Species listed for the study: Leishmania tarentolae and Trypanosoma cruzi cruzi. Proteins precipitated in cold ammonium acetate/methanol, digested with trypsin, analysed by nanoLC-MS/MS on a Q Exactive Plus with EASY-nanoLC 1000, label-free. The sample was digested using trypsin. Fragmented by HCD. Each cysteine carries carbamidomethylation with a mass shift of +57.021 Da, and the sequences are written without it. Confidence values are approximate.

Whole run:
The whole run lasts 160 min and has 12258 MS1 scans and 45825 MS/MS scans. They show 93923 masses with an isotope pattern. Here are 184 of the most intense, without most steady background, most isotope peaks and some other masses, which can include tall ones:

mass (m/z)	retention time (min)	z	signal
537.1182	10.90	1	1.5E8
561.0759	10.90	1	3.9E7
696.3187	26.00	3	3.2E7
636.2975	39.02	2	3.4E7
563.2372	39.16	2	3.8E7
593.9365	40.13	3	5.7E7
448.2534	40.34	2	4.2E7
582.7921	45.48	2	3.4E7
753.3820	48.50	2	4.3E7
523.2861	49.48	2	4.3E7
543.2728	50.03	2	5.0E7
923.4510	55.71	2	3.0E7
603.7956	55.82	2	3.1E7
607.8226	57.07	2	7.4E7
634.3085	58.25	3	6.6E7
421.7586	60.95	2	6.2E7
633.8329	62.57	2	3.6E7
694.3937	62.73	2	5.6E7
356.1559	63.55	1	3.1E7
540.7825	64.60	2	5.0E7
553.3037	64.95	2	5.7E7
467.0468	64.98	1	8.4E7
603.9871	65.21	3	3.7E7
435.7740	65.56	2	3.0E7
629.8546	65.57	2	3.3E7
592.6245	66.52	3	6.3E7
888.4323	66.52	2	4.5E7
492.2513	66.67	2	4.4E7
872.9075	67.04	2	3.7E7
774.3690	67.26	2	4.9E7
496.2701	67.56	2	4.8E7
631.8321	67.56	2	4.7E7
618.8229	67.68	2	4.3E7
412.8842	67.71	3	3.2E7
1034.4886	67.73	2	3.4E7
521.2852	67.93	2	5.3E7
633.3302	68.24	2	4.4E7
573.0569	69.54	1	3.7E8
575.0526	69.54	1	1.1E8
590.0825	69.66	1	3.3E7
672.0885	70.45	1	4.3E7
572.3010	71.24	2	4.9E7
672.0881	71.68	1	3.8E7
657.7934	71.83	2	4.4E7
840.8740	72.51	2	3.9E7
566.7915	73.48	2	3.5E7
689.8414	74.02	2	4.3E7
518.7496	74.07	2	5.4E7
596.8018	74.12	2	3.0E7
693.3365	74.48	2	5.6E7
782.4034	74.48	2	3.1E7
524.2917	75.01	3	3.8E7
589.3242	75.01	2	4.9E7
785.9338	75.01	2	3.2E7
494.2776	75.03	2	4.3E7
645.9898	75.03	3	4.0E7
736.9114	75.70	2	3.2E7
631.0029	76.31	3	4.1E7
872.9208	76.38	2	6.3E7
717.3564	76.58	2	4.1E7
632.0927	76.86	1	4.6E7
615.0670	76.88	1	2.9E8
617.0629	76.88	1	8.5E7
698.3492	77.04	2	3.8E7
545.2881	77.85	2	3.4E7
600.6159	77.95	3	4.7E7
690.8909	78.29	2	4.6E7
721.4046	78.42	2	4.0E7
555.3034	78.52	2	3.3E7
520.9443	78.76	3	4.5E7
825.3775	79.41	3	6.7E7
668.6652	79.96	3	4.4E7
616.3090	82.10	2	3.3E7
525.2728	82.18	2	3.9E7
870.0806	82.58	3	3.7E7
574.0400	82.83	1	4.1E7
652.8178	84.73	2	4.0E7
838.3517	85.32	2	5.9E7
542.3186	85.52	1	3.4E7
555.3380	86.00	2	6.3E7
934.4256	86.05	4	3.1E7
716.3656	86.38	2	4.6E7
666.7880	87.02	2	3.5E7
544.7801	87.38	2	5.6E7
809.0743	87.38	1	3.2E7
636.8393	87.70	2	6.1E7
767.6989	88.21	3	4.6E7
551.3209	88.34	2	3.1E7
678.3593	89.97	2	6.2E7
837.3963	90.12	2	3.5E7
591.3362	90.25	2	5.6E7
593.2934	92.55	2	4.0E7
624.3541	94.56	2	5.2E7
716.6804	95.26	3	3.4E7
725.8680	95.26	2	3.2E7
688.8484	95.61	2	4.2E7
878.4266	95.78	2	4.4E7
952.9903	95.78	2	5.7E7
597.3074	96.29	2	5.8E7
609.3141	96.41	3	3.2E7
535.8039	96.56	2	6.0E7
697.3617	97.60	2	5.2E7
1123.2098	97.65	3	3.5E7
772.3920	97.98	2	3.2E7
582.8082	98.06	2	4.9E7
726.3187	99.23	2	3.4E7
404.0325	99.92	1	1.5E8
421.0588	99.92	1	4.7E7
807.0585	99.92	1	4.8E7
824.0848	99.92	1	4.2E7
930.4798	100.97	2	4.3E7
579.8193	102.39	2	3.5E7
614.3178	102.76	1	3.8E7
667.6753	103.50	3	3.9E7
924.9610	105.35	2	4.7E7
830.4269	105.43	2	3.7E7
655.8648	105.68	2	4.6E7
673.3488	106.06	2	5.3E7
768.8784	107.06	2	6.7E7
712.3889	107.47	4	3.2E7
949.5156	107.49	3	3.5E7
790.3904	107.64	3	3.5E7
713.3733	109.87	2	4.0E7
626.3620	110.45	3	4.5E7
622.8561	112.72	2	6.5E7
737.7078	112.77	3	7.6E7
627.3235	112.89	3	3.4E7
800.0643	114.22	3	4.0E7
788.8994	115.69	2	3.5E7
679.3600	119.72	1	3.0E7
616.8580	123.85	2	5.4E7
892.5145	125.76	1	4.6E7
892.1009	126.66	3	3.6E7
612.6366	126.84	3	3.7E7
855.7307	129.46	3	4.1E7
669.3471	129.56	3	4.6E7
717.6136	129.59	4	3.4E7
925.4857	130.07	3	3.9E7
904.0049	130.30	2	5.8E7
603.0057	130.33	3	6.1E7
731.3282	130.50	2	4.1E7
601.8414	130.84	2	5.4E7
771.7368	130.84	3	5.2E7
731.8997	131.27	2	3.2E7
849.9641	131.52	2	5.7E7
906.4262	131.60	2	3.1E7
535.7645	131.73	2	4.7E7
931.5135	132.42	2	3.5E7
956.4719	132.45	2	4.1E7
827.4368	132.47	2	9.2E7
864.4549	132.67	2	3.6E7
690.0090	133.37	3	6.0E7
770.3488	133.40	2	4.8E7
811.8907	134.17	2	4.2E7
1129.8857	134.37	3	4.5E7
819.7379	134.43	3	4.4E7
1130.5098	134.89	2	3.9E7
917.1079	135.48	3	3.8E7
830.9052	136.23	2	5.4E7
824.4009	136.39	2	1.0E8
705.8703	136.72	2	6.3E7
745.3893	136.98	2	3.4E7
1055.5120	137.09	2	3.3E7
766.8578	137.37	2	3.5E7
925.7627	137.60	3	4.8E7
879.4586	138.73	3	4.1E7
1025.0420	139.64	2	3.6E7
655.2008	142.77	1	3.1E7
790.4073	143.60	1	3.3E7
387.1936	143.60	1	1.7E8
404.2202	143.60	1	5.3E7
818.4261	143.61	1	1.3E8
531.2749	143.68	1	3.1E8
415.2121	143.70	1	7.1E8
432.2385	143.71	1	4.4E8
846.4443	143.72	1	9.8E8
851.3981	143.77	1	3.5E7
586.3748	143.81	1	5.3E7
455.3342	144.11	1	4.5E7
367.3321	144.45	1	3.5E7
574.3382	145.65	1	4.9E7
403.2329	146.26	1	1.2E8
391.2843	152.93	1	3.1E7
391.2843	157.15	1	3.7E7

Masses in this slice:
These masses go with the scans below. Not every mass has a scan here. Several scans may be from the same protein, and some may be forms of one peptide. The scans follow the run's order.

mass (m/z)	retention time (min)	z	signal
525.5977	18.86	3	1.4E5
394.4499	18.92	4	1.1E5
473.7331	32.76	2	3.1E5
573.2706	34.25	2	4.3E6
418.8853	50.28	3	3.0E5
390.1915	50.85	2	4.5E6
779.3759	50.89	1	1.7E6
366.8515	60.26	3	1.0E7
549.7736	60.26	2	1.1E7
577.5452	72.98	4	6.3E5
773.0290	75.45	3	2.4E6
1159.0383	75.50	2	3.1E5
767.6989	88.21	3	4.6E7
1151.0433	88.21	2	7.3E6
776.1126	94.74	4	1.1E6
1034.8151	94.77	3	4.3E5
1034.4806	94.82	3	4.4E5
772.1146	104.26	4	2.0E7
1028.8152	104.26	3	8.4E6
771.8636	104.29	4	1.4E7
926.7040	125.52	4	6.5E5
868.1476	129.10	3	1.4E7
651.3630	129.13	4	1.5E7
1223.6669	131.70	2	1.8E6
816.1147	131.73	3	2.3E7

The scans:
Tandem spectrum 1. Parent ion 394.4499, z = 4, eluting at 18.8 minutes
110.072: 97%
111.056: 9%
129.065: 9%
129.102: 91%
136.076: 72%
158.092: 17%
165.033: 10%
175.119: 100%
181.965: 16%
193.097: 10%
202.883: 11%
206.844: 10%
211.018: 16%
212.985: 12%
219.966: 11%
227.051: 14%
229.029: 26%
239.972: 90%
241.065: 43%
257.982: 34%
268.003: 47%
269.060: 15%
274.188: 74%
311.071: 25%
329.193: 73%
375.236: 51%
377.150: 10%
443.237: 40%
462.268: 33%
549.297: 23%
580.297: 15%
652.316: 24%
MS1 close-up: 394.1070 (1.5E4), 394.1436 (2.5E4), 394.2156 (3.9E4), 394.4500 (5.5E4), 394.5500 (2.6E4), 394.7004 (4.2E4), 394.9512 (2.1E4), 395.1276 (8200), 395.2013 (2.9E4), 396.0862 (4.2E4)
Best hit: QQRQQHGYSSTVR
Estimated confidence: good, 90%
Annotated peaks: 175.119 y1+, 274.188 y2+, 375.236 y3+, 462.268 y4+, 549.297 y5+, 158.092 y1-NH3+, 652.316 b5-NH3+, 110.072 immonium H, 136.076 immonium Y

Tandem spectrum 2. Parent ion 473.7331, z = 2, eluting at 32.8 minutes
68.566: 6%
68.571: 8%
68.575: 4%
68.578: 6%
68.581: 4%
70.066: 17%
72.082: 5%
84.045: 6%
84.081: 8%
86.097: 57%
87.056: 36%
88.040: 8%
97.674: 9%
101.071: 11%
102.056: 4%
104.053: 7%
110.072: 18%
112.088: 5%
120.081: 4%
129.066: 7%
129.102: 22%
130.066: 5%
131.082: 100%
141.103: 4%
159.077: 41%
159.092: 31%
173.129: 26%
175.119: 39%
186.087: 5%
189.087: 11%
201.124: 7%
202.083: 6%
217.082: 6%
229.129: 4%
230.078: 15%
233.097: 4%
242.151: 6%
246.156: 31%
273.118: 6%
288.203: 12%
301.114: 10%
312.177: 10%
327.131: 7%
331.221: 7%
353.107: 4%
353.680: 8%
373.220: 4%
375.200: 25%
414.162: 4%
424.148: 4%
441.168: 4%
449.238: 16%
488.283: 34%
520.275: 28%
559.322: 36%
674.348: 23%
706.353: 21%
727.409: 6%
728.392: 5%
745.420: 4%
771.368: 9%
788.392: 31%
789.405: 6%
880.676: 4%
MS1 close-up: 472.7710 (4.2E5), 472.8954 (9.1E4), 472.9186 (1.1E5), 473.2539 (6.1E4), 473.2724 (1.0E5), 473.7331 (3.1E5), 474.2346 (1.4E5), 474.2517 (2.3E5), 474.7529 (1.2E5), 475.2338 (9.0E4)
Best hit: SANDALEAR
Estimated confidence: firm, 99%
Annotated peaks: 175.119 y1+, 246.156 y2+, 375.200 y3+, 488.283 y4+, 559.322 y5+, 674.348 y6+, 788.392 y7+, 159.077 b2+, 273.118 b3+, 229.129 y2-NH3+, 771.368 y7-NH3+, 131.082 a2+, 186.087 internal-AN, 202.083 internal-ND-CO, 230.078 internal-ND, 301.114 internal-AND, 84.045 immonium E-H2O, 86.097 immonium L/I, 87.056 immonium N, 88.040 immonium D, 102.056 immonium E, 112.088 immonium R-NH3
Further peaks fit a co-eluting peptide: GALWAHHR (2+, m/z 474.25): 129.066 b2+, 242.151 b3+, 312.177 y2+, 449.238 y3+, 520.275 y4+, 706.353 y5+

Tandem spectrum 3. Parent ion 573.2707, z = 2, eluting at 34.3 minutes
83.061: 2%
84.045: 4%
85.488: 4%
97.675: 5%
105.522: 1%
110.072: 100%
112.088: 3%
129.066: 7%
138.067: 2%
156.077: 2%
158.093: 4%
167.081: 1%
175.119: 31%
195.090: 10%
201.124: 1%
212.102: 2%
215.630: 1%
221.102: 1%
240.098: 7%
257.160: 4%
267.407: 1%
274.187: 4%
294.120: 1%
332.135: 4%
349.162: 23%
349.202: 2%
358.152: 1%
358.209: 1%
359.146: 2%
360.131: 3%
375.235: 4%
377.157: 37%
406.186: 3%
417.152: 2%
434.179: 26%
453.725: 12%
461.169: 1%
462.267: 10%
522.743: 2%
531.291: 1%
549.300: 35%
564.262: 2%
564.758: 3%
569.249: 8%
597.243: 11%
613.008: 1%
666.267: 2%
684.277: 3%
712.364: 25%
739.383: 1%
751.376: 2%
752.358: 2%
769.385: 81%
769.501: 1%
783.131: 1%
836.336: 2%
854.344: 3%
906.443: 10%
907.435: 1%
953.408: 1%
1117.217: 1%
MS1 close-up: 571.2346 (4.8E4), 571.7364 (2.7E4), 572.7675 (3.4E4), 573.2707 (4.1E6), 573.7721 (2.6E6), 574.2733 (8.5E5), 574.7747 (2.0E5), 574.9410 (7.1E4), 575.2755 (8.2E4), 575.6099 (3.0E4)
Relative to scan 1, this peptide measures about 429.24 Da lighter. Shared peaks include scan 1's y1+, y2+, y3+, y4+ and y5+.
Best hit: (pyro)-QQHGYSSTVR
Estimated confidence: firm, 99%
Annotated peaks: 175.119 y1+, 274.187 y2+, 375.235 y3+, 462.267 y4+, 549.300 y5+, 712.364 y6+, 769.385 y7+, 906.443 y8+, 453.725 y8++, 240.098 b2+, 377.157 b3+, 434.179 b4+, 597.243 b5+, 684.277 b6+, 158.093 y1-NH3+, 257.160 y2-NH3+, 358.209 y3-NH3+, 531.291 y5-H2O+, 751.376 y7-H2O+, 752.358 y7-NH3+, 359.146 b3-H2O+, 360.131 b3-NH3+, 417.152 b4-NH3+, 666.267 b6-H2O+, 854.344 b8-H2O+, 953.408 b9-H2O+, 84.045 a1+, 212.102 a2+, 349.162 a3+, 406.186 a4+, 569.249 a5+, 564.262 parent-H2O++, 564.758 parent-NH3++, 195.090 internal-HG, 201.124 internal-TV, 358.152 internal-HGY, 110.072 immonium H, 112.088 immonium R-NH3

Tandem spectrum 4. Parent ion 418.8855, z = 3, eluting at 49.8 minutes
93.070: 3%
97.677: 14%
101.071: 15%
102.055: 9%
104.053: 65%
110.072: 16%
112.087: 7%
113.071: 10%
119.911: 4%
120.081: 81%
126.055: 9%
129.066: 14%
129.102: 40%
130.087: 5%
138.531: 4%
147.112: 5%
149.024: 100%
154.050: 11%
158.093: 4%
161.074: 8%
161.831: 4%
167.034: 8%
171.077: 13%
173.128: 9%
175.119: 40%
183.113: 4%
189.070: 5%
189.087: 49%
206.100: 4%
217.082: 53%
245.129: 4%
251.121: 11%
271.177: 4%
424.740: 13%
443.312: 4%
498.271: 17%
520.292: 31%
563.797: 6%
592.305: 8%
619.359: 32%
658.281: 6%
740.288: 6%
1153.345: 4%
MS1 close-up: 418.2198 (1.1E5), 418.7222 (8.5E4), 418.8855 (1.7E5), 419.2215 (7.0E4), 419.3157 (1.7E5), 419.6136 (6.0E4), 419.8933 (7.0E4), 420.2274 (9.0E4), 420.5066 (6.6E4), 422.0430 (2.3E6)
Best hit: AGMFPEKYRR
Estimated confidence: firm, 99%
Annotated peaks: 175.119 y1+, 424.740 y6++, 498.271 y7++, 563.797 y8++, 592.305 y9++, 129.066 b2+, 158.093 y1-NH3+, 101.071 a2+, 102.055 immonium E, 104.053 immonium M, 112.087 immonium R-NH3, 120.081 immonium F

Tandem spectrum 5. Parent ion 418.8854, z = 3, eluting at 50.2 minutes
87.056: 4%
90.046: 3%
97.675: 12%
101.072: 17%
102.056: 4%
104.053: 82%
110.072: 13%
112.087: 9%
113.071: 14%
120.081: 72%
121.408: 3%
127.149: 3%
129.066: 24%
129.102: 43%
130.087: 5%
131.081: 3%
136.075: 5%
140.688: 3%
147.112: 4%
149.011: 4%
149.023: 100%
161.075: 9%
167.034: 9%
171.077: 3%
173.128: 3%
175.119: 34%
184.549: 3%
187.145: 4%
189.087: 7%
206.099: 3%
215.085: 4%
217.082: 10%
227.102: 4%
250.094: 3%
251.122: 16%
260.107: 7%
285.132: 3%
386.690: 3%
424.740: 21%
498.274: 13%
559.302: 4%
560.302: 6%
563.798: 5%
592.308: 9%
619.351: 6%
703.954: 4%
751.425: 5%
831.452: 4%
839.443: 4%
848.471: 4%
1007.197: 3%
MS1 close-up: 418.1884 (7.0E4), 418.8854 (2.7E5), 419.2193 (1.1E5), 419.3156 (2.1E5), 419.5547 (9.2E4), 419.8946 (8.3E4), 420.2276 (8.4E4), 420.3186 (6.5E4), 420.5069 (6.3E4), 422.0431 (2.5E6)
The same precursor as scan 4 and at about the same time. Shared peaks include that scan's b2+, y1+, y6++, y7++, y8++ and y9++.
Best hit: AGMFPEKYRR
Estimated confidence: firm, 99%
Annotated peaks: 175.119 y1+, 751.425 y5+, 848.471 y6+, 424.740 y6++, 498.274 y7++, 563.798 y8++, 592.308 y9++, 129.066 b2+, 260.107 b3+, 831.452 y6-NH3+, 101.072 a2+, 227.102 internal-PE, 102.056 immonium E, 104.053 immonium M, 112.087 immonium R-NH3, 120.081 immonium F, 136.075 immonium Y

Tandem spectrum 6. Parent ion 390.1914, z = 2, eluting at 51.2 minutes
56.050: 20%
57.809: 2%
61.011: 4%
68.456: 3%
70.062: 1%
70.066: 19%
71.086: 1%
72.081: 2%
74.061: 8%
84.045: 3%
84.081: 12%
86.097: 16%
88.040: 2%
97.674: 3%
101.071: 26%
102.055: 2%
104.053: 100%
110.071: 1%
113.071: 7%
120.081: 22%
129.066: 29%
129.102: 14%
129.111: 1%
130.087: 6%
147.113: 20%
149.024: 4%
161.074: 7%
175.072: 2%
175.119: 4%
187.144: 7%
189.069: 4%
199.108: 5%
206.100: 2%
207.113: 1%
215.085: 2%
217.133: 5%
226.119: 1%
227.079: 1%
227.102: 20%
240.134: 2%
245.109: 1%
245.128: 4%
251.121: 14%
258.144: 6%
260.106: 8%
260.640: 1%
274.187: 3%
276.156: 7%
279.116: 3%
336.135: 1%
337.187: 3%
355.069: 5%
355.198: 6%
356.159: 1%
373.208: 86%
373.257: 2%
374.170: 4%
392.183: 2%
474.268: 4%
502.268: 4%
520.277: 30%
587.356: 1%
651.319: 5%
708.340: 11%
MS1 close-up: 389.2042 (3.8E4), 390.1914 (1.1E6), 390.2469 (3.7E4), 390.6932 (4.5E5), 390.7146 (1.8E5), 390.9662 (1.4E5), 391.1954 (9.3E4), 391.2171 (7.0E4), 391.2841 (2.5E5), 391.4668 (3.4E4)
Relative to scan 5, this peptide measures about 475.27 Da lighter. Shared peaks include that scan's b2+ and b3+. Moved by the same mass, divided by the ion's charge: that scan's y5+ to 276.156 (y2+ here), y6+ to 373.208 (y3+ here), y7++ to 260.640 (y4++ here).
Best hit: AGMFPEK
Estimated confidence: firm, 99%
Annotated peaks: 147.113 y1+, 276.156 y2+, 373.208 y3+, 520.277 y4+, 260.640 y4++, 651.319 y5+, 708.340 y6+, 129.066 b2+, 260.106 b3+, 129.102 y1-H2O+, 130.087 y1-NH3+, 258.144 y2-H2O+, 355.198 y3-H2O+, 502.268 y4-H2O+, 101.071 a2+, 161.074 internal-GM-CO, 189.069 internal-GM, 199.108 internal-PE-CO, 217.133 internal-FP-CO, 227.102 internal-PE, 245.128 internal-FP, 251.121 internal-MF-CO, 279.116 internal-MF, 336.135 internal-GMF, 356.159 internal-FPE-H2O, 374.170 internal-FPE, 70.066 immonium P, 84.045 immonium E-H2O, 84.081 immonium K-NH3, 102.055 immonium E, 104.053 immonium M, 120.081 immonium F

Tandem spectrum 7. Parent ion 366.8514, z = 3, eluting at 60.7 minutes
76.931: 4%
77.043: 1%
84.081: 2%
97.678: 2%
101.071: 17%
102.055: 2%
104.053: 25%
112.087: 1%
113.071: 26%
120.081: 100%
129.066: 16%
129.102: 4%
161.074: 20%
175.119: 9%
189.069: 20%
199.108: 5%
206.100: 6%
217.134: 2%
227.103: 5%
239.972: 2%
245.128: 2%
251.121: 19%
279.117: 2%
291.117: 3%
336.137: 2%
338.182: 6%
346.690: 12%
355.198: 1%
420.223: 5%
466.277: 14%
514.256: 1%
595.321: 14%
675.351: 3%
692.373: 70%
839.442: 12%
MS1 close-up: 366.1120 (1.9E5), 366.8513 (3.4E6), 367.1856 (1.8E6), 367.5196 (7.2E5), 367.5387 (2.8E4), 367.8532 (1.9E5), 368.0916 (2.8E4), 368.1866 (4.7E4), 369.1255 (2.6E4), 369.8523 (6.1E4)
Compared with scan 5, the neutral mass is about 156.10 Da lighter. Recurring here: scan 5's b2+ and y1+. Moved by the same mass, divided by the ion's charge: that scan's y5+ to 595.321 (y4+ here), y6+ to 692.373 (y5+ here), y6++ to 346.690 (y5++ here), y7++ to 420.223 (y6++ here), y9++ to 514.256 (y8++ here).
Best hit: AGMFPEKYR
Estimated confidence: firm, 99%
Annotated peaks: 175.119 y1+, 338.182 y2+, 466.277 y3+, 595.321 y4+, 692.373 y5+, 346.690 y5++, 839.442 y6+, 420.223 y6++, 514.256 y8++, 129.066 b2+, 675.351 y5-NH3+, 101.071 a2+, 161.074 internal-GM-CO, 189.069 internal-GM, 199.108 internal-PE-CO, 217.134 internal-FP-CO, 227.103 internal-PE, 245.128 internal-FP, 251.121 internal-MF-CO, 279.117 internal-MF, 336.137 internal-GMF, 355.198 internal-PEK, 84.081 immonium K-NH3, 102.055 immonium E, 104.053 immonium M, 112.087 immonium R-NH3, 120.081 immonium F

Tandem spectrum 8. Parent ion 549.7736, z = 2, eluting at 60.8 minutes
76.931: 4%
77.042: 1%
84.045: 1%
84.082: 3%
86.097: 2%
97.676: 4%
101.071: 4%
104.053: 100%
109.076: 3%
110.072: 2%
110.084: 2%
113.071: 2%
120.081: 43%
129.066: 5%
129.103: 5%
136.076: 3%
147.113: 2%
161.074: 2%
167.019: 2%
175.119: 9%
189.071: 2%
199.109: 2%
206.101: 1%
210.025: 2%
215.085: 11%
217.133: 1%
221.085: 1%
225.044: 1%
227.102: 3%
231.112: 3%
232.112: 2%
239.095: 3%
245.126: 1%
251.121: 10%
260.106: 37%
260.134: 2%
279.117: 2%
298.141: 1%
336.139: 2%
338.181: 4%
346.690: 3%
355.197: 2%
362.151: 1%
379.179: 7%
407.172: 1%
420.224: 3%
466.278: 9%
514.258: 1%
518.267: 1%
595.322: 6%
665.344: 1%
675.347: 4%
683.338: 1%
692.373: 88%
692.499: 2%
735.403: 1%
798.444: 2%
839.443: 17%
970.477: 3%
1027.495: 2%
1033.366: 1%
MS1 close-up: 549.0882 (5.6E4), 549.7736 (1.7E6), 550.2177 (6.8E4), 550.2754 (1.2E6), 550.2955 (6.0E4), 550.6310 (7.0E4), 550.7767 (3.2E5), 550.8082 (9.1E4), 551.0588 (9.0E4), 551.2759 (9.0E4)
The same neutral mass as scan 7, at another charge and at about the same time. The peaks in common include that scan's y2+, y3+, y4+, y5+, y5++, y6+, y6++ and y8++.
Best hit: AGMFPEKYR
Estimated confidence: firm, 99%
Annotated peaks: 175.119 y1+, 338.181 y2+, 466.278 y3+, 595.322 y4+, 692.373 y5+, 346.690 y5++, 839.443 y6+, 420.224 y6++, 970.477 y7+, 1027.495 y8+, 514.258 y8++, 129.066 b2+, 260.106 b3+, 407.172 b4+, 675.347 y5-NH3+, 101.071 a2+, 232.112 a3+, 379.179 a4+, 161.074 internal-GM-CO, 189.071 internal-GM, 199.109 internal-PE-CO, 217.133 internal-FP-CO, 227.102 internal-PE, 245.126 internal-FP, 251.121 internal-MF-CO, 279.117 internal-MF, 336.139 internal-GMF, 355.197 internal-PEK, 84.045 immonium E-H2O, 84.082 immonium K-NH3, 104.053 immonium M, 120.081 immonium F, 136.076 immonium Y

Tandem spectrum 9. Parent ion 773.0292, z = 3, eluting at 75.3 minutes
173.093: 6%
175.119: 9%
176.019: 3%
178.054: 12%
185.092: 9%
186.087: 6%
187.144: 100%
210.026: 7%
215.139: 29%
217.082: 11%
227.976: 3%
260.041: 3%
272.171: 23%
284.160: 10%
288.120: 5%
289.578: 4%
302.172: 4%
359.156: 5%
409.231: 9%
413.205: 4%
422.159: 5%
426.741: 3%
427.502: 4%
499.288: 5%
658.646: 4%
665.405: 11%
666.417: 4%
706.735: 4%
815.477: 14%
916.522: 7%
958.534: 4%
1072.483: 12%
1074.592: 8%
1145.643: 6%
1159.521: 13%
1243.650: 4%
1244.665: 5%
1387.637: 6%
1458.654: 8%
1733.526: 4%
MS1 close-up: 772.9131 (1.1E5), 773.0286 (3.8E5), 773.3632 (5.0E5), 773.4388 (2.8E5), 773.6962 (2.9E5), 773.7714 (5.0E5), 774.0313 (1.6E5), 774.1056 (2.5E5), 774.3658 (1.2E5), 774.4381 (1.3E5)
Best hit: TLSEANATAADISGSEM(ox)SGVHPR
Estimated confidence: good, 90%
Annotated peaks: 175.119 y1+, 272.171 y2+, 409.231 y3+, 1072.483 y10+, 1159.521 y11+, 1387.637 y13+, 1458.654 y14+, 215.139 b2+, 302.172 b3+, 284.160 b3-H2O+, 413.205 b4-H2O+, 187.144 a2+, 173.093 internal-AT, 186.087 internal-AN, 217.082 internal-SE, 288.120 internal-SEA, 359.156 internal-TAAD

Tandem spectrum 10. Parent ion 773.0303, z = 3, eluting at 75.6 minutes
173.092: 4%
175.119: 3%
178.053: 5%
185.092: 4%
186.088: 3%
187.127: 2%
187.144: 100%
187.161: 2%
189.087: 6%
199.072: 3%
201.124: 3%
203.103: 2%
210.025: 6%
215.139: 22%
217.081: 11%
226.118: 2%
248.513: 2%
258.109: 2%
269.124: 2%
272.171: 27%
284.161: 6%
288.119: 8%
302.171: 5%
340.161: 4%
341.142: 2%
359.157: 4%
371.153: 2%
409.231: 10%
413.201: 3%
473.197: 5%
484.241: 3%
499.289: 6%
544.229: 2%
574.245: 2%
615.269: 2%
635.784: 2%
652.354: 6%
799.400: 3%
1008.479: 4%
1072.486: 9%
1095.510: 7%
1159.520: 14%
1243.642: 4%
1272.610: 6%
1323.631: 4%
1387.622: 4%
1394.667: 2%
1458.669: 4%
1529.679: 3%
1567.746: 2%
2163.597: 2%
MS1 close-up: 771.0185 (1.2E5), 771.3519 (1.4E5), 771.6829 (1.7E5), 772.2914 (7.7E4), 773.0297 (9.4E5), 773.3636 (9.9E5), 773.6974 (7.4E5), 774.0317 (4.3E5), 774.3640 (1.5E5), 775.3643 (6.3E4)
The same precursor as scan 9 and at about the same time. The peaks in common include that scan's b3+, y1+, y2+, y3+, y10+, y11+, y13+ and y14+.
Best hit: TLSEANATAADISGSEM(ox)SGVHPR
Estimated confidence: firm, 99%
Annotated peaks: 175.119 y1+, 272.171 y2+, 409.231 y3+, 652.354 y6+, 1072.486 y10+, 1159.520 y11+, 1272.610 y12+, 1387.622 y13+, 1458.669 y14+, 215.139 b2+, 302.171 b3+, 1323.631 y13-CH4SO+, 1394.667 y14-CH4SO+, 284.161 b3-H2O+, 413.201 b4-H2O+, 484.241 b5-H2O+, 187.144 a2+, 173.092 internal-AT, 186.088 internal-AN, 189.087 internal-SE-CO, 199.072 internal-SE-H2O, 201.124 internal-LS, 217.081 internal-SE, 258.109 internal-AAD, 288.119 internal-SEA, 359.157 internal-TAAD

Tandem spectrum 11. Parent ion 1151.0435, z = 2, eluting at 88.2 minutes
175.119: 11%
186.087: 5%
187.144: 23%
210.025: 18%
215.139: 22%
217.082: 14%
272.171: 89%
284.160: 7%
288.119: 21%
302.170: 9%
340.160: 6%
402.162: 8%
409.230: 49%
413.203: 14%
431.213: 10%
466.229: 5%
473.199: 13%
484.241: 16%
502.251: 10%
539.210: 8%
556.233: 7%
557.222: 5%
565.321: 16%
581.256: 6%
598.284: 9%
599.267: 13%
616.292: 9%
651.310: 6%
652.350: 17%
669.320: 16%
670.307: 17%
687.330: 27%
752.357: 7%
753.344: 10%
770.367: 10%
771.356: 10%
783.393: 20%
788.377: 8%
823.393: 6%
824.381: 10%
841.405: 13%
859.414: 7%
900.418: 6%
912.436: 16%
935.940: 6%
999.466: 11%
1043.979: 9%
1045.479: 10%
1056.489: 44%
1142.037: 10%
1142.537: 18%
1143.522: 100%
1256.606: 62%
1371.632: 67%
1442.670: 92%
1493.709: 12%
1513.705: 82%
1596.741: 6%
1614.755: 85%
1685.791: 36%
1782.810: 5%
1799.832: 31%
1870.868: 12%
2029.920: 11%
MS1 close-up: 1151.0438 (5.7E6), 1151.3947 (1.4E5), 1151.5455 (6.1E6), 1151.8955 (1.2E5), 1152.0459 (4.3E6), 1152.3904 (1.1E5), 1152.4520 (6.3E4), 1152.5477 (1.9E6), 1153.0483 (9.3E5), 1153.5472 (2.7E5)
Compared with scan 9, this peptide measures about 15.99 Da lighter. The peaks in common include scan 9's b2+, b3+, y1+, y2+ and y3+. Moved by the same mass: that scan's y10+ to 1056.489, y11+ to 1143.522, y13+ to 1371.632, y14+ to 1442.670.
Best hit: TLSEANATAADISGSEMSGVHPR
Estimated confidence: firm, 99%
Annotated peaks: 175.119 y1+, 272.171 y2+, 409.230 y3+, 565.321 y5+, 652.350 y6+, 783.393 y7+, 912.436 y8+, 999.466 y9+, 1056.489 y10+, 1143.522 y11+, 1256.606 y12+, 1371.632 y13+, 1442.670 y14+, 1513.705 y15+, 1614.755 y16+, 1685.791 y17+, 1799.832 y18+, 900.418 y18++, 1870.868 y19+, 935.940 y19++, 1043.979 y21++, 215.139 b2+, 302.170 b3+, 431.213 b4+, 502.251 b5+, 616.292 b6+, 687.330 b7+, 788.377 b8+, 859.414 b9+, 1045.479 b11+, 2029.920 b21+, 1596.741 y16-H2O+, 1782.810 y18-NH3+, 284.160 b3-H2O+, 413.203 b4-H2O+, 484.241 b5-H2O+, 598.284 b6-H2O+, 599.267 b6-NH3+, 669.320 b7-H2O+, 670.307 b7-NH3+, 770.367 b8-H2O+, 771.356 b8-NH3+, 841.405 b9-H2O+, 187.144 a2+, 1142.037 parent-H2O++, 1142.537 parent-NH3++, 186.087 internal-AN, 217.082 internal-SE, 288.119 internal-SEA, 402.162 internal-SEAN

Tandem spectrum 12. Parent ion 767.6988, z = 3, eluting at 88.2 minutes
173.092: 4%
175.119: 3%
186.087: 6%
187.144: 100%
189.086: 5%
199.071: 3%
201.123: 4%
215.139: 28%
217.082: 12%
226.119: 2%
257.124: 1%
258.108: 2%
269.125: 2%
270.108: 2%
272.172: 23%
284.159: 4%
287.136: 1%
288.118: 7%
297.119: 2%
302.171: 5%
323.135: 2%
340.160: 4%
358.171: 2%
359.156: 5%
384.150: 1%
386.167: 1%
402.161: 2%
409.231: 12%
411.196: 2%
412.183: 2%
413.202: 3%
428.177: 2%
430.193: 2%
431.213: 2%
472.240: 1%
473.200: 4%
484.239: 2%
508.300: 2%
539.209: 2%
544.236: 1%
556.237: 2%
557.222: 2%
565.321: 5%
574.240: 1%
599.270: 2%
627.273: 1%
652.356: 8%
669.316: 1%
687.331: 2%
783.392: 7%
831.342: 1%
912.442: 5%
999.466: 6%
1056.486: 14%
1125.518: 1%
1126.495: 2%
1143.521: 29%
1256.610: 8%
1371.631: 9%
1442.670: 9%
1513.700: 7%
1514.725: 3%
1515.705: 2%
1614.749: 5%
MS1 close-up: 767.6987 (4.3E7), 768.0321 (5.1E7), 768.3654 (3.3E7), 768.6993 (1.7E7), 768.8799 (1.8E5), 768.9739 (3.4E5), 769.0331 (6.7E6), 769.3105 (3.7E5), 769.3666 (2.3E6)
Same neutral mass as scan 11, at another charge and at about the same time. The peaks in common include scan 11's y9+, y10+, y11+, y12+, y13+, y14+, y15+ and y16+.
Best hit: TLSEANATAADISGSEMSGVHPR
Estimated confidence: firm, 99%
Annotated peaks: 175.119 y1+, 272.172 y2+, 409.231 y3+, 508.300 y4+, 565.321 y5+, 652.356 y6+, 783.392 y7+, 912.442 y8+, 999.466 y9+, 1056.486 y10+, 1143.521 y11+, 1256.610 y12+, 1371.631 y13+, 1442.670 y14+, 1513.700 y15+, 1614.749 y16+, 215.139 b2+, 302.171 b3+, 431.213 b4+, 687.331 b7+, 1125.518 y11-H2O+, 1126.495 y11-NH3+, 284.159 b3-H2O+, 413.202 b4-H2O+, 484.239 b5-H2O+, 599.270 b6-NH3+, 669.316 b7-H2O+, 187.144 a2+, 173.092 internal-AT, 186.087 internal-AN, 189.086 internal-SE-CO, 199.071 internal-SE-H2O, 201.123 internal-LS, 217.082 internal-SE, 257.124 internal-ANA, 258.108 internal-AAD, 269.125 internal-NAT-H2O, 270.108 internal-SEA-H2O, 287.136 internal-NAT, 288.118 internal-SEA, 358.171 internal-ANAT, 359.156 internal-TAAD, 386.167 internal-EANA, 402.161 internal-SEAN

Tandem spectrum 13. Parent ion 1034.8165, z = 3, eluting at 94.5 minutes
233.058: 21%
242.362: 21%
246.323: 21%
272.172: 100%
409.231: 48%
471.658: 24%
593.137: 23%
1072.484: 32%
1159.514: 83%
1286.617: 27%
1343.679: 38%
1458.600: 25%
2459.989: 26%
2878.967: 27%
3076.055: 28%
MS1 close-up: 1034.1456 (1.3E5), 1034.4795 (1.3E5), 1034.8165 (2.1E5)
Best hit: AGGPDTERTLSEANATAADISGSEM(ox)SGVHPR at M+2
Estimated confidence: tentative, 60%
Annotated peaks: 272.172 y2+, 409.231 y3+, 1072.484 y10+, 1159.514 y11+

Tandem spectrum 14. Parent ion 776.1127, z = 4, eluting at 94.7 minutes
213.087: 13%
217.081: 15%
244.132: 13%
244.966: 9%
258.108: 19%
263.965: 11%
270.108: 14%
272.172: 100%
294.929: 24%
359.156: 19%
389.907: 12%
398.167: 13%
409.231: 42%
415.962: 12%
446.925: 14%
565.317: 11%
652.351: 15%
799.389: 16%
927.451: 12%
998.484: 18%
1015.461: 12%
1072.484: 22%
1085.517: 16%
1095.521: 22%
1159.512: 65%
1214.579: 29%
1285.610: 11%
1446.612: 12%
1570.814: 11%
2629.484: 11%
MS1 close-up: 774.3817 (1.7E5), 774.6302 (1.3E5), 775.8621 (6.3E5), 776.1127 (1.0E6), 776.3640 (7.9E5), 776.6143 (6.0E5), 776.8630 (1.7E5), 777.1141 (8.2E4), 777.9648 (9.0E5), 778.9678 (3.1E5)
Best hit: AGGPDTERTLSEANATAADISGSEM(ox)SGVHPR at M+1
Estimated confidence: good, 90%
Annotated peaks: 272.172 y2+, 409.231 y3+, 565.317 y5+, 652.351 y6+, 799.389 y7+, 1015.461 y9+, 1072.484 y10+, 1159.512 y11+, 398.167 b5+, 998.484 b10+, 1085.517 b11+, 1214.579 b12+, 1285.610 b13+, 1095.521 y11-CH4SO+, 213.087 internal-PD, 217.081 internal-DT, 258.108 internal-AAD, 270.108 internal-GPD, 359.156 internal-TAAD

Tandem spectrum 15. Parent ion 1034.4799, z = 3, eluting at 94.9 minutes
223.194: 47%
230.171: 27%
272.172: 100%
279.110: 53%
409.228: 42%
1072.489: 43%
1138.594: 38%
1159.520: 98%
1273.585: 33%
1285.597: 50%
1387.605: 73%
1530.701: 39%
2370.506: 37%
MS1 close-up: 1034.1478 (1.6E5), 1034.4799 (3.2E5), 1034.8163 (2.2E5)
Best hit: AGGPDTERTLSEANATAADISGSEM(ox)SGVHPR at M+1
Estimated confidence: tentative, 60%
Annotated peaks: 272.172 y2+, 409.228 y3+, 1072.489 y10+, 1159.520 y11+, 1387.605 y13+, 1285.597 b13+

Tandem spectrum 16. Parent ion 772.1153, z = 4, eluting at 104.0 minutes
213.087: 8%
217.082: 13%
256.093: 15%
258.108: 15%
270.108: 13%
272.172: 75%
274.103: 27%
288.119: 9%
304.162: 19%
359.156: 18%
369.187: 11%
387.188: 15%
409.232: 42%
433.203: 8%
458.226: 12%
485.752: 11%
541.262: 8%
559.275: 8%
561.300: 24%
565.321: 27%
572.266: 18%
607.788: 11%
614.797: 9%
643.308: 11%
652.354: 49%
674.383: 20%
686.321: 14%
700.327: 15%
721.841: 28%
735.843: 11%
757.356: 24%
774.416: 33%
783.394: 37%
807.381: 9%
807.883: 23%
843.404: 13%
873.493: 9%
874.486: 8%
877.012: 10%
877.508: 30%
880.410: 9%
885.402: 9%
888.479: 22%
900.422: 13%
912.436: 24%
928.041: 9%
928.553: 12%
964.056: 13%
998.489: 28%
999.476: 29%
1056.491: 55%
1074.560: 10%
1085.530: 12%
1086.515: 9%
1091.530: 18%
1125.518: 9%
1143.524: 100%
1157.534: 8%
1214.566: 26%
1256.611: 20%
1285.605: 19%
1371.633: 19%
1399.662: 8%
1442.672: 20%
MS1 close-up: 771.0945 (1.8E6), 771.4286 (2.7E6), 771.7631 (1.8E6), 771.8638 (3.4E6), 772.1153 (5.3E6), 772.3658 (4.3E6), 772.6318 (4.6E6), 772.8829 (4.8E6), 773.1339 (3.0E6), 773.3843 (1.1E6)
Best hit: AGGPDTERTLSEANATAADISGSEMSGVHPR at M+1
Estimated confidence: firm, 99%
Annotated peaks: 272.172 y2+, 409.232 y3+, 565.321 y5+, 652.354 y6+, 783.394 y7+, 912.436 y8+, 999.476 y9+, 1056.491 y10+, 1143.524 y11+, 572.266 y11++, 1256.611 y12+, 1371.633 y13+, 686.321 y13++, 1442.672 y14+, 721.841 y14++, 757.356 y15++, 807.883 y16++, 843.404 y17++, 900.422 y18++, 885.402 b9+, 998.489 b10+, 1085.530 b11+, 1214.566 b12+, 607.788 b12++, 1285.605 b13+, 643.308 b13++, 700.327 b14++, 735.843 b15++, 1125.518 y11-H2O+, 213.087 internal-PD, 217.082 internal-DT, 256.093 internal-GSE-H2O, 258.108 internal-AAD, 270.108 internal-GPD, 274.103 internal-GSE, 288.119 internal-SEA, 359.156 internal-TAAD, 387.188 internal-ADIS

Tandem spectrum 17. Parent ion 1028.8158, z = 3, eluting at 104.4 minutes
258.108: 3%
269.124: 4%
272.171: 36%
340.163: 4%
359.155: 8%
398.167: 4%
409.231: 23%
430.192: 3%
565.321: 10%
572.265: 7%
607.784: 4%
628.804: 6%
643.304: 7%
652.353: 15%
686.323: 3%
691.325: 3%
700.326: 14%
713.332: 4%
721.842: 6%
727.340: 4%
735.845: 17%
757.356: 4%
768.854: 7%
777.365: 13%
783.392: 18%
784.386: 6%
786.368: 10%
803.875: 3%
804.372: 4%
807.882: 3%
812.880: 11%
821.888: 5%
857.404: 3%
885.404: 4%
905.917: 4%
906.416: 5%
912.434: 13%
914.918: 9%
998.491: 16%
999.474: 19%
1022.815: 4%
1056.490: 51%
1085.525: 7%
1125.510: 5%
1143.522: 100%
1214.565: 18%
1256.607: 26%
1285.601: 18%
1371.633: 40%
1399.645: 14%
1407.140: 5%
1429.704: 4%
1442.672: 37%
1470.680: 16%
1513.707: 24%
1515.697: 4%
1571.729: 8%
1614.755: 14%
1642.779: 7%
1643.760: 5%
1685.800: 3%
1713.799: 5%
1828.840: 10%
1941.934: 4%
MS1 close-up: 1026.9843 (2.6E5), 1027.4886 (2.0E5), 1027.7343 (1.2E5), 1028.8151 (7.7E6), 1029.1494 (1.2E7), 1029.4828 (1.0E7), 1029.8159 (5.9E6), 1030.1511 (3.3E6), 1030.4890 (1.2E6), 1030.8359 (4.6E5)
Compared with scan 12, this peptide measures about 783.35 Da heavier. Shared peaks include that scan's y9+, y10+, y11+, y12+, y13+, y14+, y15+ and y16+. Shifted by that mass: that scan's b2+ to 998.491 (b10+ here), b3+ to 1085.525 (b11+ here), b4+ to 1214.565 (b12+ here), b7+ to 1470.680 (b15+ here).
Best hit: AGGPDTERTLSEANATAADISGSEMSGVHPR
Estimated confidence: firm, 99%
Annotated peaks: 272.171 y2+, 409.231 y3+, 565.321 y5+, 652.353 y6+, 783.392 y7+, 912.434 y8+, 999.474 y9+, 1056.490 y10+, 1143.522 y11+, 572.265 y11++, 1256.607 y12+, 628.804 y12++, 1371.633 y13+, 686.323 y13++, 1442.672 y14+, 721.842 y14++, 1513.707 y15+, 757.356 y15++, 1614.755 y16+, 807.882 y16++, 1685.800 y17+, 398.167 b5+, 885.404 b9+, 998.491 b10+, 1085.525 b11+, 1214.565 b12+, 607.784 b12++, 1285.601 b13+, 643.304 b13++, 1399.645 b14+, 700.326 b14++, 1470.680 b15+, 735.845 b15++, 1571.729 b16+, 786.368 b16++, 1642.779 b17+, 821.888 b17++, 1713.799 b18+, 857.404 b18++, 1828.840 b19+, 914.918 b19++, 1407.140 b29++, 1125.510 y11-H2O+, 713.332 y14-NH3++, 691.325 b14-H2O++, 777.365 b16-H2O++, 812.880 b17-H2O++, 905.917 b19-H2O++, 1022.815 parent-H2O+++, 258.108 internal-AAD, 359.155 internal-TAAD, 906.416 b19-H2O++ M+1

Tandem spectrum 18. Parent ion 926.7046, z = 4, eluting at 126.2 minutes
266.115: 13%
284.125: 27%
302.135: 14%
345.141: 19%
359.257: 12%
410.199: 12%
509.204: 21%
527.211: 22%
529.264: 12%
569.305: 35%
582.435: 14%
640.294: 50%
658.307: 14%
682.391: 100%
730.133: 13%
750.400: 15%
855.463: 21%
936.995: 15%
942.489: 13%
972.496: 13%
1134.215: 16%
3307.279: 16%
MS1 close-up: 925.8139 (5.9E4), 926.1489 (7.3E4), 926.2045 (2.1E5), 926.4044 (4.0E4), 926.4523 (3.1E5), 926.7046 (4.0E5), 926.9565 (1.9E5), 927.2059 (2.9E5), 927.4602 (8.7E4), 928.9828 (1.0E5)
Best hit: not identified

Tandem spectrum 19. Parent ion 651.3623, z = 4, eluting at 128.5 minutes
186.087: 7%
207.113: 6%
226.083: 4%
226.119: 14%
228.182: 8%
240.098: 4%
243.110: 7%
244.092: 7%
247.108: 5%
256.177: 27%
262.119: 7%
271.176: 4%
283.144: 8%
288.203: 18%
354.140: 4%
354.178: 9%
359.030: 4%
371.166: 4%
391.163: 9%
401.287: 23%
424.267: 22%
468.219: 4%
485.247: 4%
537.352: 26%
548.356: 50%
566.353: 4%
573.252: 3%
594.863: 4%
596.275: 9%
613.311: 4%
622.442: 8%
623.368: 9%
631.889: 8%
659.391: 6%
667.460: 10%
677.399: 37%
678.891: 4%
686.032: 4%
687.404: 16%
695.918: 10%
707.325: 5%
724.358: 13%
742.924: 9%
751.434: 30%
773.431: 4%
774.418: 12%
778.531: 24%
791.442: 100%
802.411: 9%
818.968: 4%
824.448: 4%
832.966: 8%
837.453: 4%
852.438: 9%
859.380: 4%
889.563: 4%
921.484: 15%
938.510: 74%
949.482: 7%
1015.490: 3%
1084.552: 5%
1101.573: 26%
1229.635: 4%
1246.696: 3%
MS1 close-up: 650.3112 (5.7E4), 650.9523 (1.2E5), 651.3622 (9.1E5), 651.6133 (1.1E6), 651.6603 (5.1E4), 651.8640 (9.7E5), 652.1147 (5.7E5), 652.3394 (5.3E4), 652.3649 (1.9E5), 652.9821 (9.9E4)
Best hit: RVPALLKPQQGGQQYFNEFLIR
Estimated confidence: firm, 99%
Annotated peaks: 288.203 y2+, 401.287 y3+, 548.356 y4+, 677.399 y5+, 791.442 y6+, 938.510 y7+, 1101.573 y8+, 1229.635 y9+, 256.177 b2+, 424.267 b4+, 537.352 b5+, 778.531 b7+, 566.353 b10++, 594.863 b11++, 687.404 b13++, 751.434 b14++, 832.966 b15++, 271.176 y2-NH3+, 659.391 y5-H2O+, 773.431 y6-H2O+, 774.418 y6-NH3+, 921.484 y7-NH3+, 1084.552 y8-NH3+, 678.891 b13-NH3++, 742.924 b14-NH3++, 824.448 b15-NH3++, 228.182 a2+, 186.087 internal-QG, 226.083 internal-NE-H2O, 226.119 internal-PQ, 243.110 internal-QGG, 244.092 internal-NE, 262.119 internal-FN, 354.178 internal-PQQ, 371.166 internal-QQGG, 391.163 internal-FNE, 468.219 internal-PQQGG, 596.275 internal-PQQGGQ

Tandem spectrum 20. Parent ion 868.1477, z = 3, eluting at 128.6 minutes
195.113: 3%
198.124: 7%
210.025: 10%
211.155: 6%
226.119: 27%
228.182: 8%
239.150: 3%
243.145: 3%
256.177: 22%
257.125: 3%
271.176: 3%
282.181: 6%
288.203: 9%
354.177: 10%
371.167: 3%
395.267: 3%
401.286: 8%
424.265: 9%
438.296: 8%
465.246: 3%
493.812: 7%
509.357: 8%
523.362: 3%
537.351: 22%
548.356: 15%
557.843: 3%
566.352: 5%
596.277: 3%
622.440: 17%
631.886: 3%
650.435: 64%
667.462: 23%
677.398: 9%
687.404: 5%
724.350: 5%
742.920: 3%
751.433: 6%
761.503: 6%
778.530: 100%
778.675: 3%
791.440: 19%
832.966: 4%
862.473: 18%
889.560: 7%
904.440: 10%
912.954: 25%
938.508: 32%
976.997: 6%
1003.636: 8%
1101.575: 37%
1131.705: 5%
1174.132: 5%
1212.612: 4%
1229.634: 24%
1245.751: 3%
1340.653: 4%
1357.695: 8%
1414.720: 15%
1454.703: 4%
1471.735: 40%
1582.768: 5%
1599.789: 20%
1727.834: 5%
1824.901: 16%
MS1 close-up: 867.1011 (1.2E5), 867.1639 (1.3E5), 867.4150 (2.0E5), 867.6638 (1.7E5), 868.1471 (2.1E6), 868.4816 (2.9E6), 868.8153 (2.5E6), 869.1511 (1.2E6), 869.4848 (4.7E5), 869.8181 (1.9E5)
Same neutral mass as scan 19, at another charge and at about the same time. Shared peaks include that scan's y2+, y3+, y4+, y5+, y6+, y7+, y8+ and y9+.
Best hit: RVPALLKPQQGGQQYFNEFLIR
Estimated confidence: firm, 99%
Annotated peaks: 288.203 y2+, 401.286 y3+, 548.356 y4+, 677.398 y5+, 791.440 y6+, 938.508 y7+, 1101.575 y8+, 1229.634 y9+, 1357.695 y10+, 1414.720 y11+, 1471.735 y12+, 1599.789 y13+, 1727.834 y14+, 1824.901 y15+, 912.954 y15++, 976.997 y16++, 1174.132 y20++, 256.177 b2+, 424.265 b4+, 537.351 b5+, 650.435 b6+, 778.530 b7+, 438.296 b8++, 1003.636 b9+, 1131.705 b10+, 566.352 b10++, 1245.751 b12+, 687.404 b13++, 751.433 b14++, 832.966 b15++, 271.176 y2-NH3+, 1212.612 y9-NH3+, 1340.653 y10-NH3+, 1454.703 y12-NH3+, 1582.768 y13-NH3+, 904.440 y15-NH3++, 239.150 b2-NH3+, 761.503 b7-NH3+, 493.812 b9-NH3++, 557.843 b10-NH3++, 742.920 b14-NH3++, 228.182 a2+, 509.357 a5+, 622.440 a6+, 862.473 parent-NH3+++, 198.124 internal-PQ-CO, 226.119 internal-PQ, 257.125 internal-QQ, 282.181 internal-PAL, 354.177 internal-PQQ, 371.167 internal-QQGG, 395.267 internal-PALL, 523.362 internal-PALLK, 596.277 internal-PQQGGQ

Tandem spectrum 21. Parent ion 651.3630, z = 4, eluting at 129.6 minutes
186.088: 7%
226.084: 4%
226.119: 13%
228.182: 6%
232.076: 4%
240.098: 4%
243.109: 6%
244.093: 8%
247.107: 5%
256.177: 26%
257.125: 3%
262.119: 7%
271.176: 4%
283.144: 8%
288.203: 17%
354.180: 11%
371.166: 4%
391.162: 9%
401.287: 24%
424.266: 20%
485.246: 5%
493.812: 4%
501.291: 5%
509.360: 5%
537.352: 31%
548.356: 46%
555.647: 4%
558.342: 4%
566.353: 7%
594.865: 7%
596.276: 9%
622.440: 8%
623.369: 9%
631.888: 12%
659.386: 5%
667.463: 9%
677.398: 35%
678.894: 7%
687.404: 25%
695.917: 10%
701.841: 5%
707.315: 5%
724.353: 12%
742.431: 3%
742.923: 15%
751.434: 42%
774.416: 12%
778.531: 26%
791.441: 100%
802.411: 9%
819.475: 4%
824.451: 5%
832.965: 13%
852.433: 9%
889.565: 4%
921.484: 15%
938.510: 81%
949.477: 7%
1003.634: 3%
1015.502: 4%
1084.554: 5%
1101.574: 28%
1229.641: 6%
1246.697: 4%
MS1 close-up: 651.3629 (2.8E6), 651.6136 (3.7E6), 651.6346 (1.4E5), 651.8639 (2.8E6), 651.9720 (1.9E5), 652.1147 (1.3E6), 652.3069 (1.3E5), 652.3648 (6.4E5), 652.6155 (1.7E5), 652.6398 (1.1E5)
Same neutral mass as scan 20, in a different charge state. Shared peaks include that scan's y2+, y3+, y4+, y5+, y6+, y7+, y8+ and y9+.
Best hit: RVPALLKPQQGGQQYFNEFLIR
Estimated confidence: firm, 99%
Annotated peaks: 288.203 y2+, 401.287 y3+, 548.356 y4+, 677.398 y5+, 791.441 y6+, 938.510 y7+, 1101.574 y8+, 1229.641 y9+, 256.177 b2+, 424.266 b4+, 537.352 b5+, 778.531 b7+, 1003.634 b9+, 566.353 b10++, 594.865 b11++, 623.369 b12++, 687.404 b13++, 751.434 b14++, 501.291 b14+++, 832.965 b15++, 555.647 b15+++, 271.176 y2-NH3+, 659.386 y5-H2O+, 774.416 y6-NH3+, 921.484 y7-NH3+, 1084.554 y8-NH3+, 493.812 b9-NH3++, 678.894 b13-NH3++, 742.431 b14-H2O++, 742.923 b14-NH3++, 824.451 b15-NH3++, 228.182 a2+, 509.360 a5+, 186.088 internal-QG, 226.084 internal-NE-H2O, 226.119 internal-PQ, 243.109 internal-QGG, 244.093 internal-NE, 257.125 internal-QQ, 262.119 internal-FN, 354.180 internal-PQQ, 371.166 internal-QQGG, 391.162 internal-FNE, 596.276 internal-PQQGGQ

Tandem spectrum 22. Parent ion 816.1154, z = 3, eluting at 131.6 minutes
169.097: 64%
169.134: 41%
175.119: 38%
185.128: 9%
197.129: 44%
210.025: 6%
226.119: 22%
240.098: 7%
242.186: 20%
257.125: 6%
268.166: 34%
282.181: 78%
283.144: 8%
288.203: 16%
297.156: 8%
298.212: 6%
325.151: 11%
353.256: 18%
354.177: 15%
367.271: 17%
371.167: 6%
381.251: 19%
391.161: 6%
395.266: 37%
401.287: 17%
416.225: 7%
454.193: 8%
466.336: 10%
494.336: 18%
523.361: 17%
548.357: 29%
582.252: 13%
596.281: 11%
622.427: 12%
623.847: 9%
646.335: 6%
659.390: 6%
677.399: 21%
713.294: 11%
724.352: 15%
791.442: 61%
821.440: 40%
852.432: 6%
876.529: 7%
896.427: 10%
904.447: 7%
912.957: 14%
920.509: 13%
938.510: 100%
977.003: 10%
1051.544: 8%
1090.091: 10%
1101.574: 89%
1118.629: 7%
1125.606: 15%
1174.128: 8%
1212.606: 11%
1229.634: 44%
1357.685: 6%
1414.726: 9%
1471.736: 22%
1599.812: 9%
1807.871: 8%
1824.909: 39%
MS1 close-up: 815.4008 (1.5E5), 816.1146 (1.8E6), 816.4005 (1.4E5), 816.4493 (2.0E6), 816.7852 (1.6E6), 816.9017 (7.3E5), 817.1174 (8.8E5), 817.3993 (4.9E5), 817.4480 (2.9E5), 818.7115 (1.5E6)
Against scan 19, the neutral mass is about 156.10 Da lighter. Recurring here: that scan's y2+, y3+, y4+, y5+, y6+, y7+, y8+ and y9+. Moved by the same mass: scan 19's b4+ to 268.166 (b3+ here), b5+ to 381.251 (b4+ here), b7+ to 622.427 (b6+ here).
Best hit: VPALLKPQQGGQQYFNEFLIR
Estimated confidence: firm, 99%
Annotated peaks: 175.119 y1+, 288.203 y2+, 401.287 y3+, 548.357 y4+, 677.399 y5+, 791.442 y6+, 938.510 y7+, 1101.574 y8+, 1229.634 y9+, 1357.685 y10+, 1414.726 y11+, 1471.736 y12+, 1824.909 y15+, 912.957 y15++, 977.003 y16++, 1090.091 y18++, 1125.606 y19++, 1174.128 y20++, 197.129 b2+, 268.166 b3+, 381.251 b4+, 494.336 b5+, 622.427 b6+, 659.390 y5-H2O+, 1212.606 y9-NH3+, 1807.871 y15-NH3+, 904.447 y15-NH3++, 169.134 a2+, 353.256 a4+, 466.336 a5+, 169.097 internal-PA, 185.128 internal-AL, 226.119 internal-PQ, 242.186 internal-LK, 257.125 internal-QQ, 282.181 internal-PAL, 298.212 internal-ALL, 354.177 internal-PQQ, 371.167 internal-QQGG, 391.161 internal-FNE, 395.266 internal-PALL, 523.361 internal-PALLK, 596.281 internal-PQQGGQ

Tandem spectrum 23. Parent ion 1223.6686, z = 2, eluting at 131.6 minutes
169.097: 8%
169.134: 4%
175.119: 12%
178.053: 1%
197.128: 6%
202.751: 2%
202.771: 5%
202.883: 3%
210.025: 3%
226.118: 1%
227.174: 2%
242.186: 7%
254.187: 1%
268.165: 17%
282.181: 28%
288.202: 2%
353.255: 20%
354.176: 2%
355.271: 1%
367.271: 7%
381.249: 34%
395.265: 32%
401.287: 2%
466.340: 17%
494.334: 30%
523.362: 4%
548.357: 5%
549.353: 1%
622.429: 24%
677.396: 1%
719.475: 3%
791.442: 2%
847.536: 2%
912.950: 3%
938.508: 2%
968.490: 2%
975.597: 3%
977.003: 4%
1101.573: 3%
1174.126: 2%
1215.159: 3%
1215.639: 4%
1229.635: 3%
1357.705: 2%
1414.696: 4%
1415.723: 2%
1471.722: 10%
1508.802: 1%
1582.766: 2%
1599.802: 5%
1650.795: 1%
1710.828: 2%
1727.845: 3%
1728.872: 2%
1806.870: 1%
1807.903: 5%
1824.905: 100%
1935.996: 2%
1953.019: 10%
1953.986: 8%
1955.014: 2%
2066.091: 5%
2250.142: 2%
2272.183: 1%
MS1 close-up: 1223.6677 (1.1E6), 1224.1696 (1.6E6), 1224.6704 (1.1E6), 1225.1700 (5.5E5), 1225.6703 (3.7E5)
Same neutral mass as scan 22, in a different charge state and at about the same time. The peaks in common include that scan's y9+, y10+, y11+, y12+, y15+, y15++, y16++ and y20++.
Best hit: VPALLKPQQGGQQYFNEFLIR
Estimated confidence: firm, 99%
Annotated peaks: 175.119 y1+, 288.202 y2+, 401.287 y3+, 548.357 y4+, 677.396 y5+, 791.442 y6+, 938.508 y7+, 1101.573 y8+, 1229.635 y9+, 1357.705 y10+, 1414.696 y11+, 1471.722 y12+, 1599.802 y13+, 1727.845 y14+, 1824.905 y15+, 912.950 y15++, 1953.019 y16+, 977.003 y16++, 2066.091 y17+, 1174.126 y20++, 197.128 b2+, 268.165 b3+, 381.249 b4+, 494.334 b5+, 622.429 b6+, 719.475 b7+, 847.536 b8+, 975.597 b9+, 1508.802 b14+, 2272.183 b20+, 1582.766 y13-NH3+, 1710.828 y14-NH3+, 1806.870 y15-H2O+, 1935.996 y16-NH3+, 968.490 y16-NH3++, 169.134 a2+, 353.255 a4+, 466.340 a5+, 1215.159 parent-NH3++, 169.097 internal-PA, 226.118 internal-PQ, 227.174 internal-LL, 242.186 internal-LK, 282.181 internal-PAL, 354.176 internal-PQQ, 355.271 internal-LLK, 395.265 internal-PALL, 523.362 internal-PALLK

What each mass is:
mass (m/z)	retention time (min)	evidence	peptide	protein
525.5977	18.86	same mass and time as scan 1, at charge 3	QQRQQHGYSSTVR	Uncharacterized protein (A0A640K7X8)
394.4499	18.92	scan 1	QQRQQHGYSSTVR	Uncharacterized protein (A0A640K7X8)
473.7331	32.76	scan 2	SANDALEAR	Uncharacterized protein (A0A640K7X8)
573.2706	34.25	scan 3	(pyro)-QQHGYSSTVR	Uncharacterized protein (A0A640K7X8)
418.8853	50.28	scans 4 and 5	AGMFPEKYRR	Uncharacterized protein (A0A640K7X8)
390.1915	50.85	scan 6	AGMFPEK	Uncharacterized protein (A0A640K7X8)
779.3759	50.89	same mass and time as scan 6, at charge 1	AGMFPEK	Uncharacterized protein (A0A640K7X8)
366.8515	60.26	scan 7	AGMFPEKYR	Uncharacterized protein (A0A640K7X8)
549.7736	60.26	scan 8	AGMFPEKYR	Uncharacterized protein (A0A640K7X8)
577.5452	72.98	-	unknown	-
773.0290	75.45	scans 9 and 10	TLSEANATAADISGSEM(ox)SGVHPR	Uncharacterized protein (A0A640K7X8)
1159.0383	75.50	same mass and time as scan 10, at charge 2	TLSEANATAADISGSEM(ox)SGVHPR	Uncharacterized protein (A0A640K7X8)
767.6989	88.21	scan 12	TLSEANATAADISGSEMSGVHPR	Uncharacterized protein (A0A640K7X8)
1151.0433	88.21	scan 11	TLSEANATAADISGSEMSGVHPR	Uncharacterized protein (A0A640K7X8)
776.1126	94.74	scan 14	AGGPDTERTLSEANATAADISGSEM(ox)SGVHPR at M+1	Uncharacterized protein (A0A640K7X8)
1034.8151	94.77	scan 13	AGGPDTERTLSEANATAADISGSEM(ox)SGVHPR at M+2 (uncertain)	Uncharacterized protein (A0A640K7X8), if the peptide is right
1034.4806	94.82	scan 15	AGGPDTERTLSEANATAADISGSEM(ox)SGVHPR at M+1 (uncertain)	Uncharacterized protein (A0A640K7X8), if the peptide is right
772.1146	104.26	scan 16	AGGPDTERTLSEANATAADISGSEMSGVHPR at M+1	Uncharacterized protein (A0A640K7X8)
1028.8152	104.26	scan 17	AGGPDTERTLSEANATAADISGSEMSGVHPR	Uncharacterized protein (A0A640K7X8)
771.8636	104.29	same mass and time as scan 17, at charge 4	AGGPDTERTLSEANATAADISGSEMSGVHPR	Uncharacterized protein (A0A640K7X8)
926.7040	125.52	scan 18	unknown	-
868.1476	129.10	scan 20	RVPALLKPQQGGQQYFNEFLIR	Uncharacterized protein (A0A640K7X8)
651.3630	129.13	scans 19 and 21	RVPALLKPQQGGQQYFNEFLIR	Uncharacterized protein (A0A640K7X8)
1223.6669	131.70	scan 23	VPALLKPQQGGQQYFNEFLIR	Uncharacterized protein (A0A640K7X8)
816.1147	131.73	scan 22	VPALLKPQQGGQQYFNEFLIR	Uncharacterized protein (A0A640K7X8)

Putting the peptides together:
- Scans 1, 2, 3, 4, 5, 6, 7, 8, 9, 10, 11, 12, 14, 16, 17, 19, 20, 21, 22 and 23: 10 peptides of Uncharacterized protein (LtaPh_0503500, A0A640K7X8). These scans cover residues 18-101 of its 375 residues. Scans 13 and 15 may belong here too.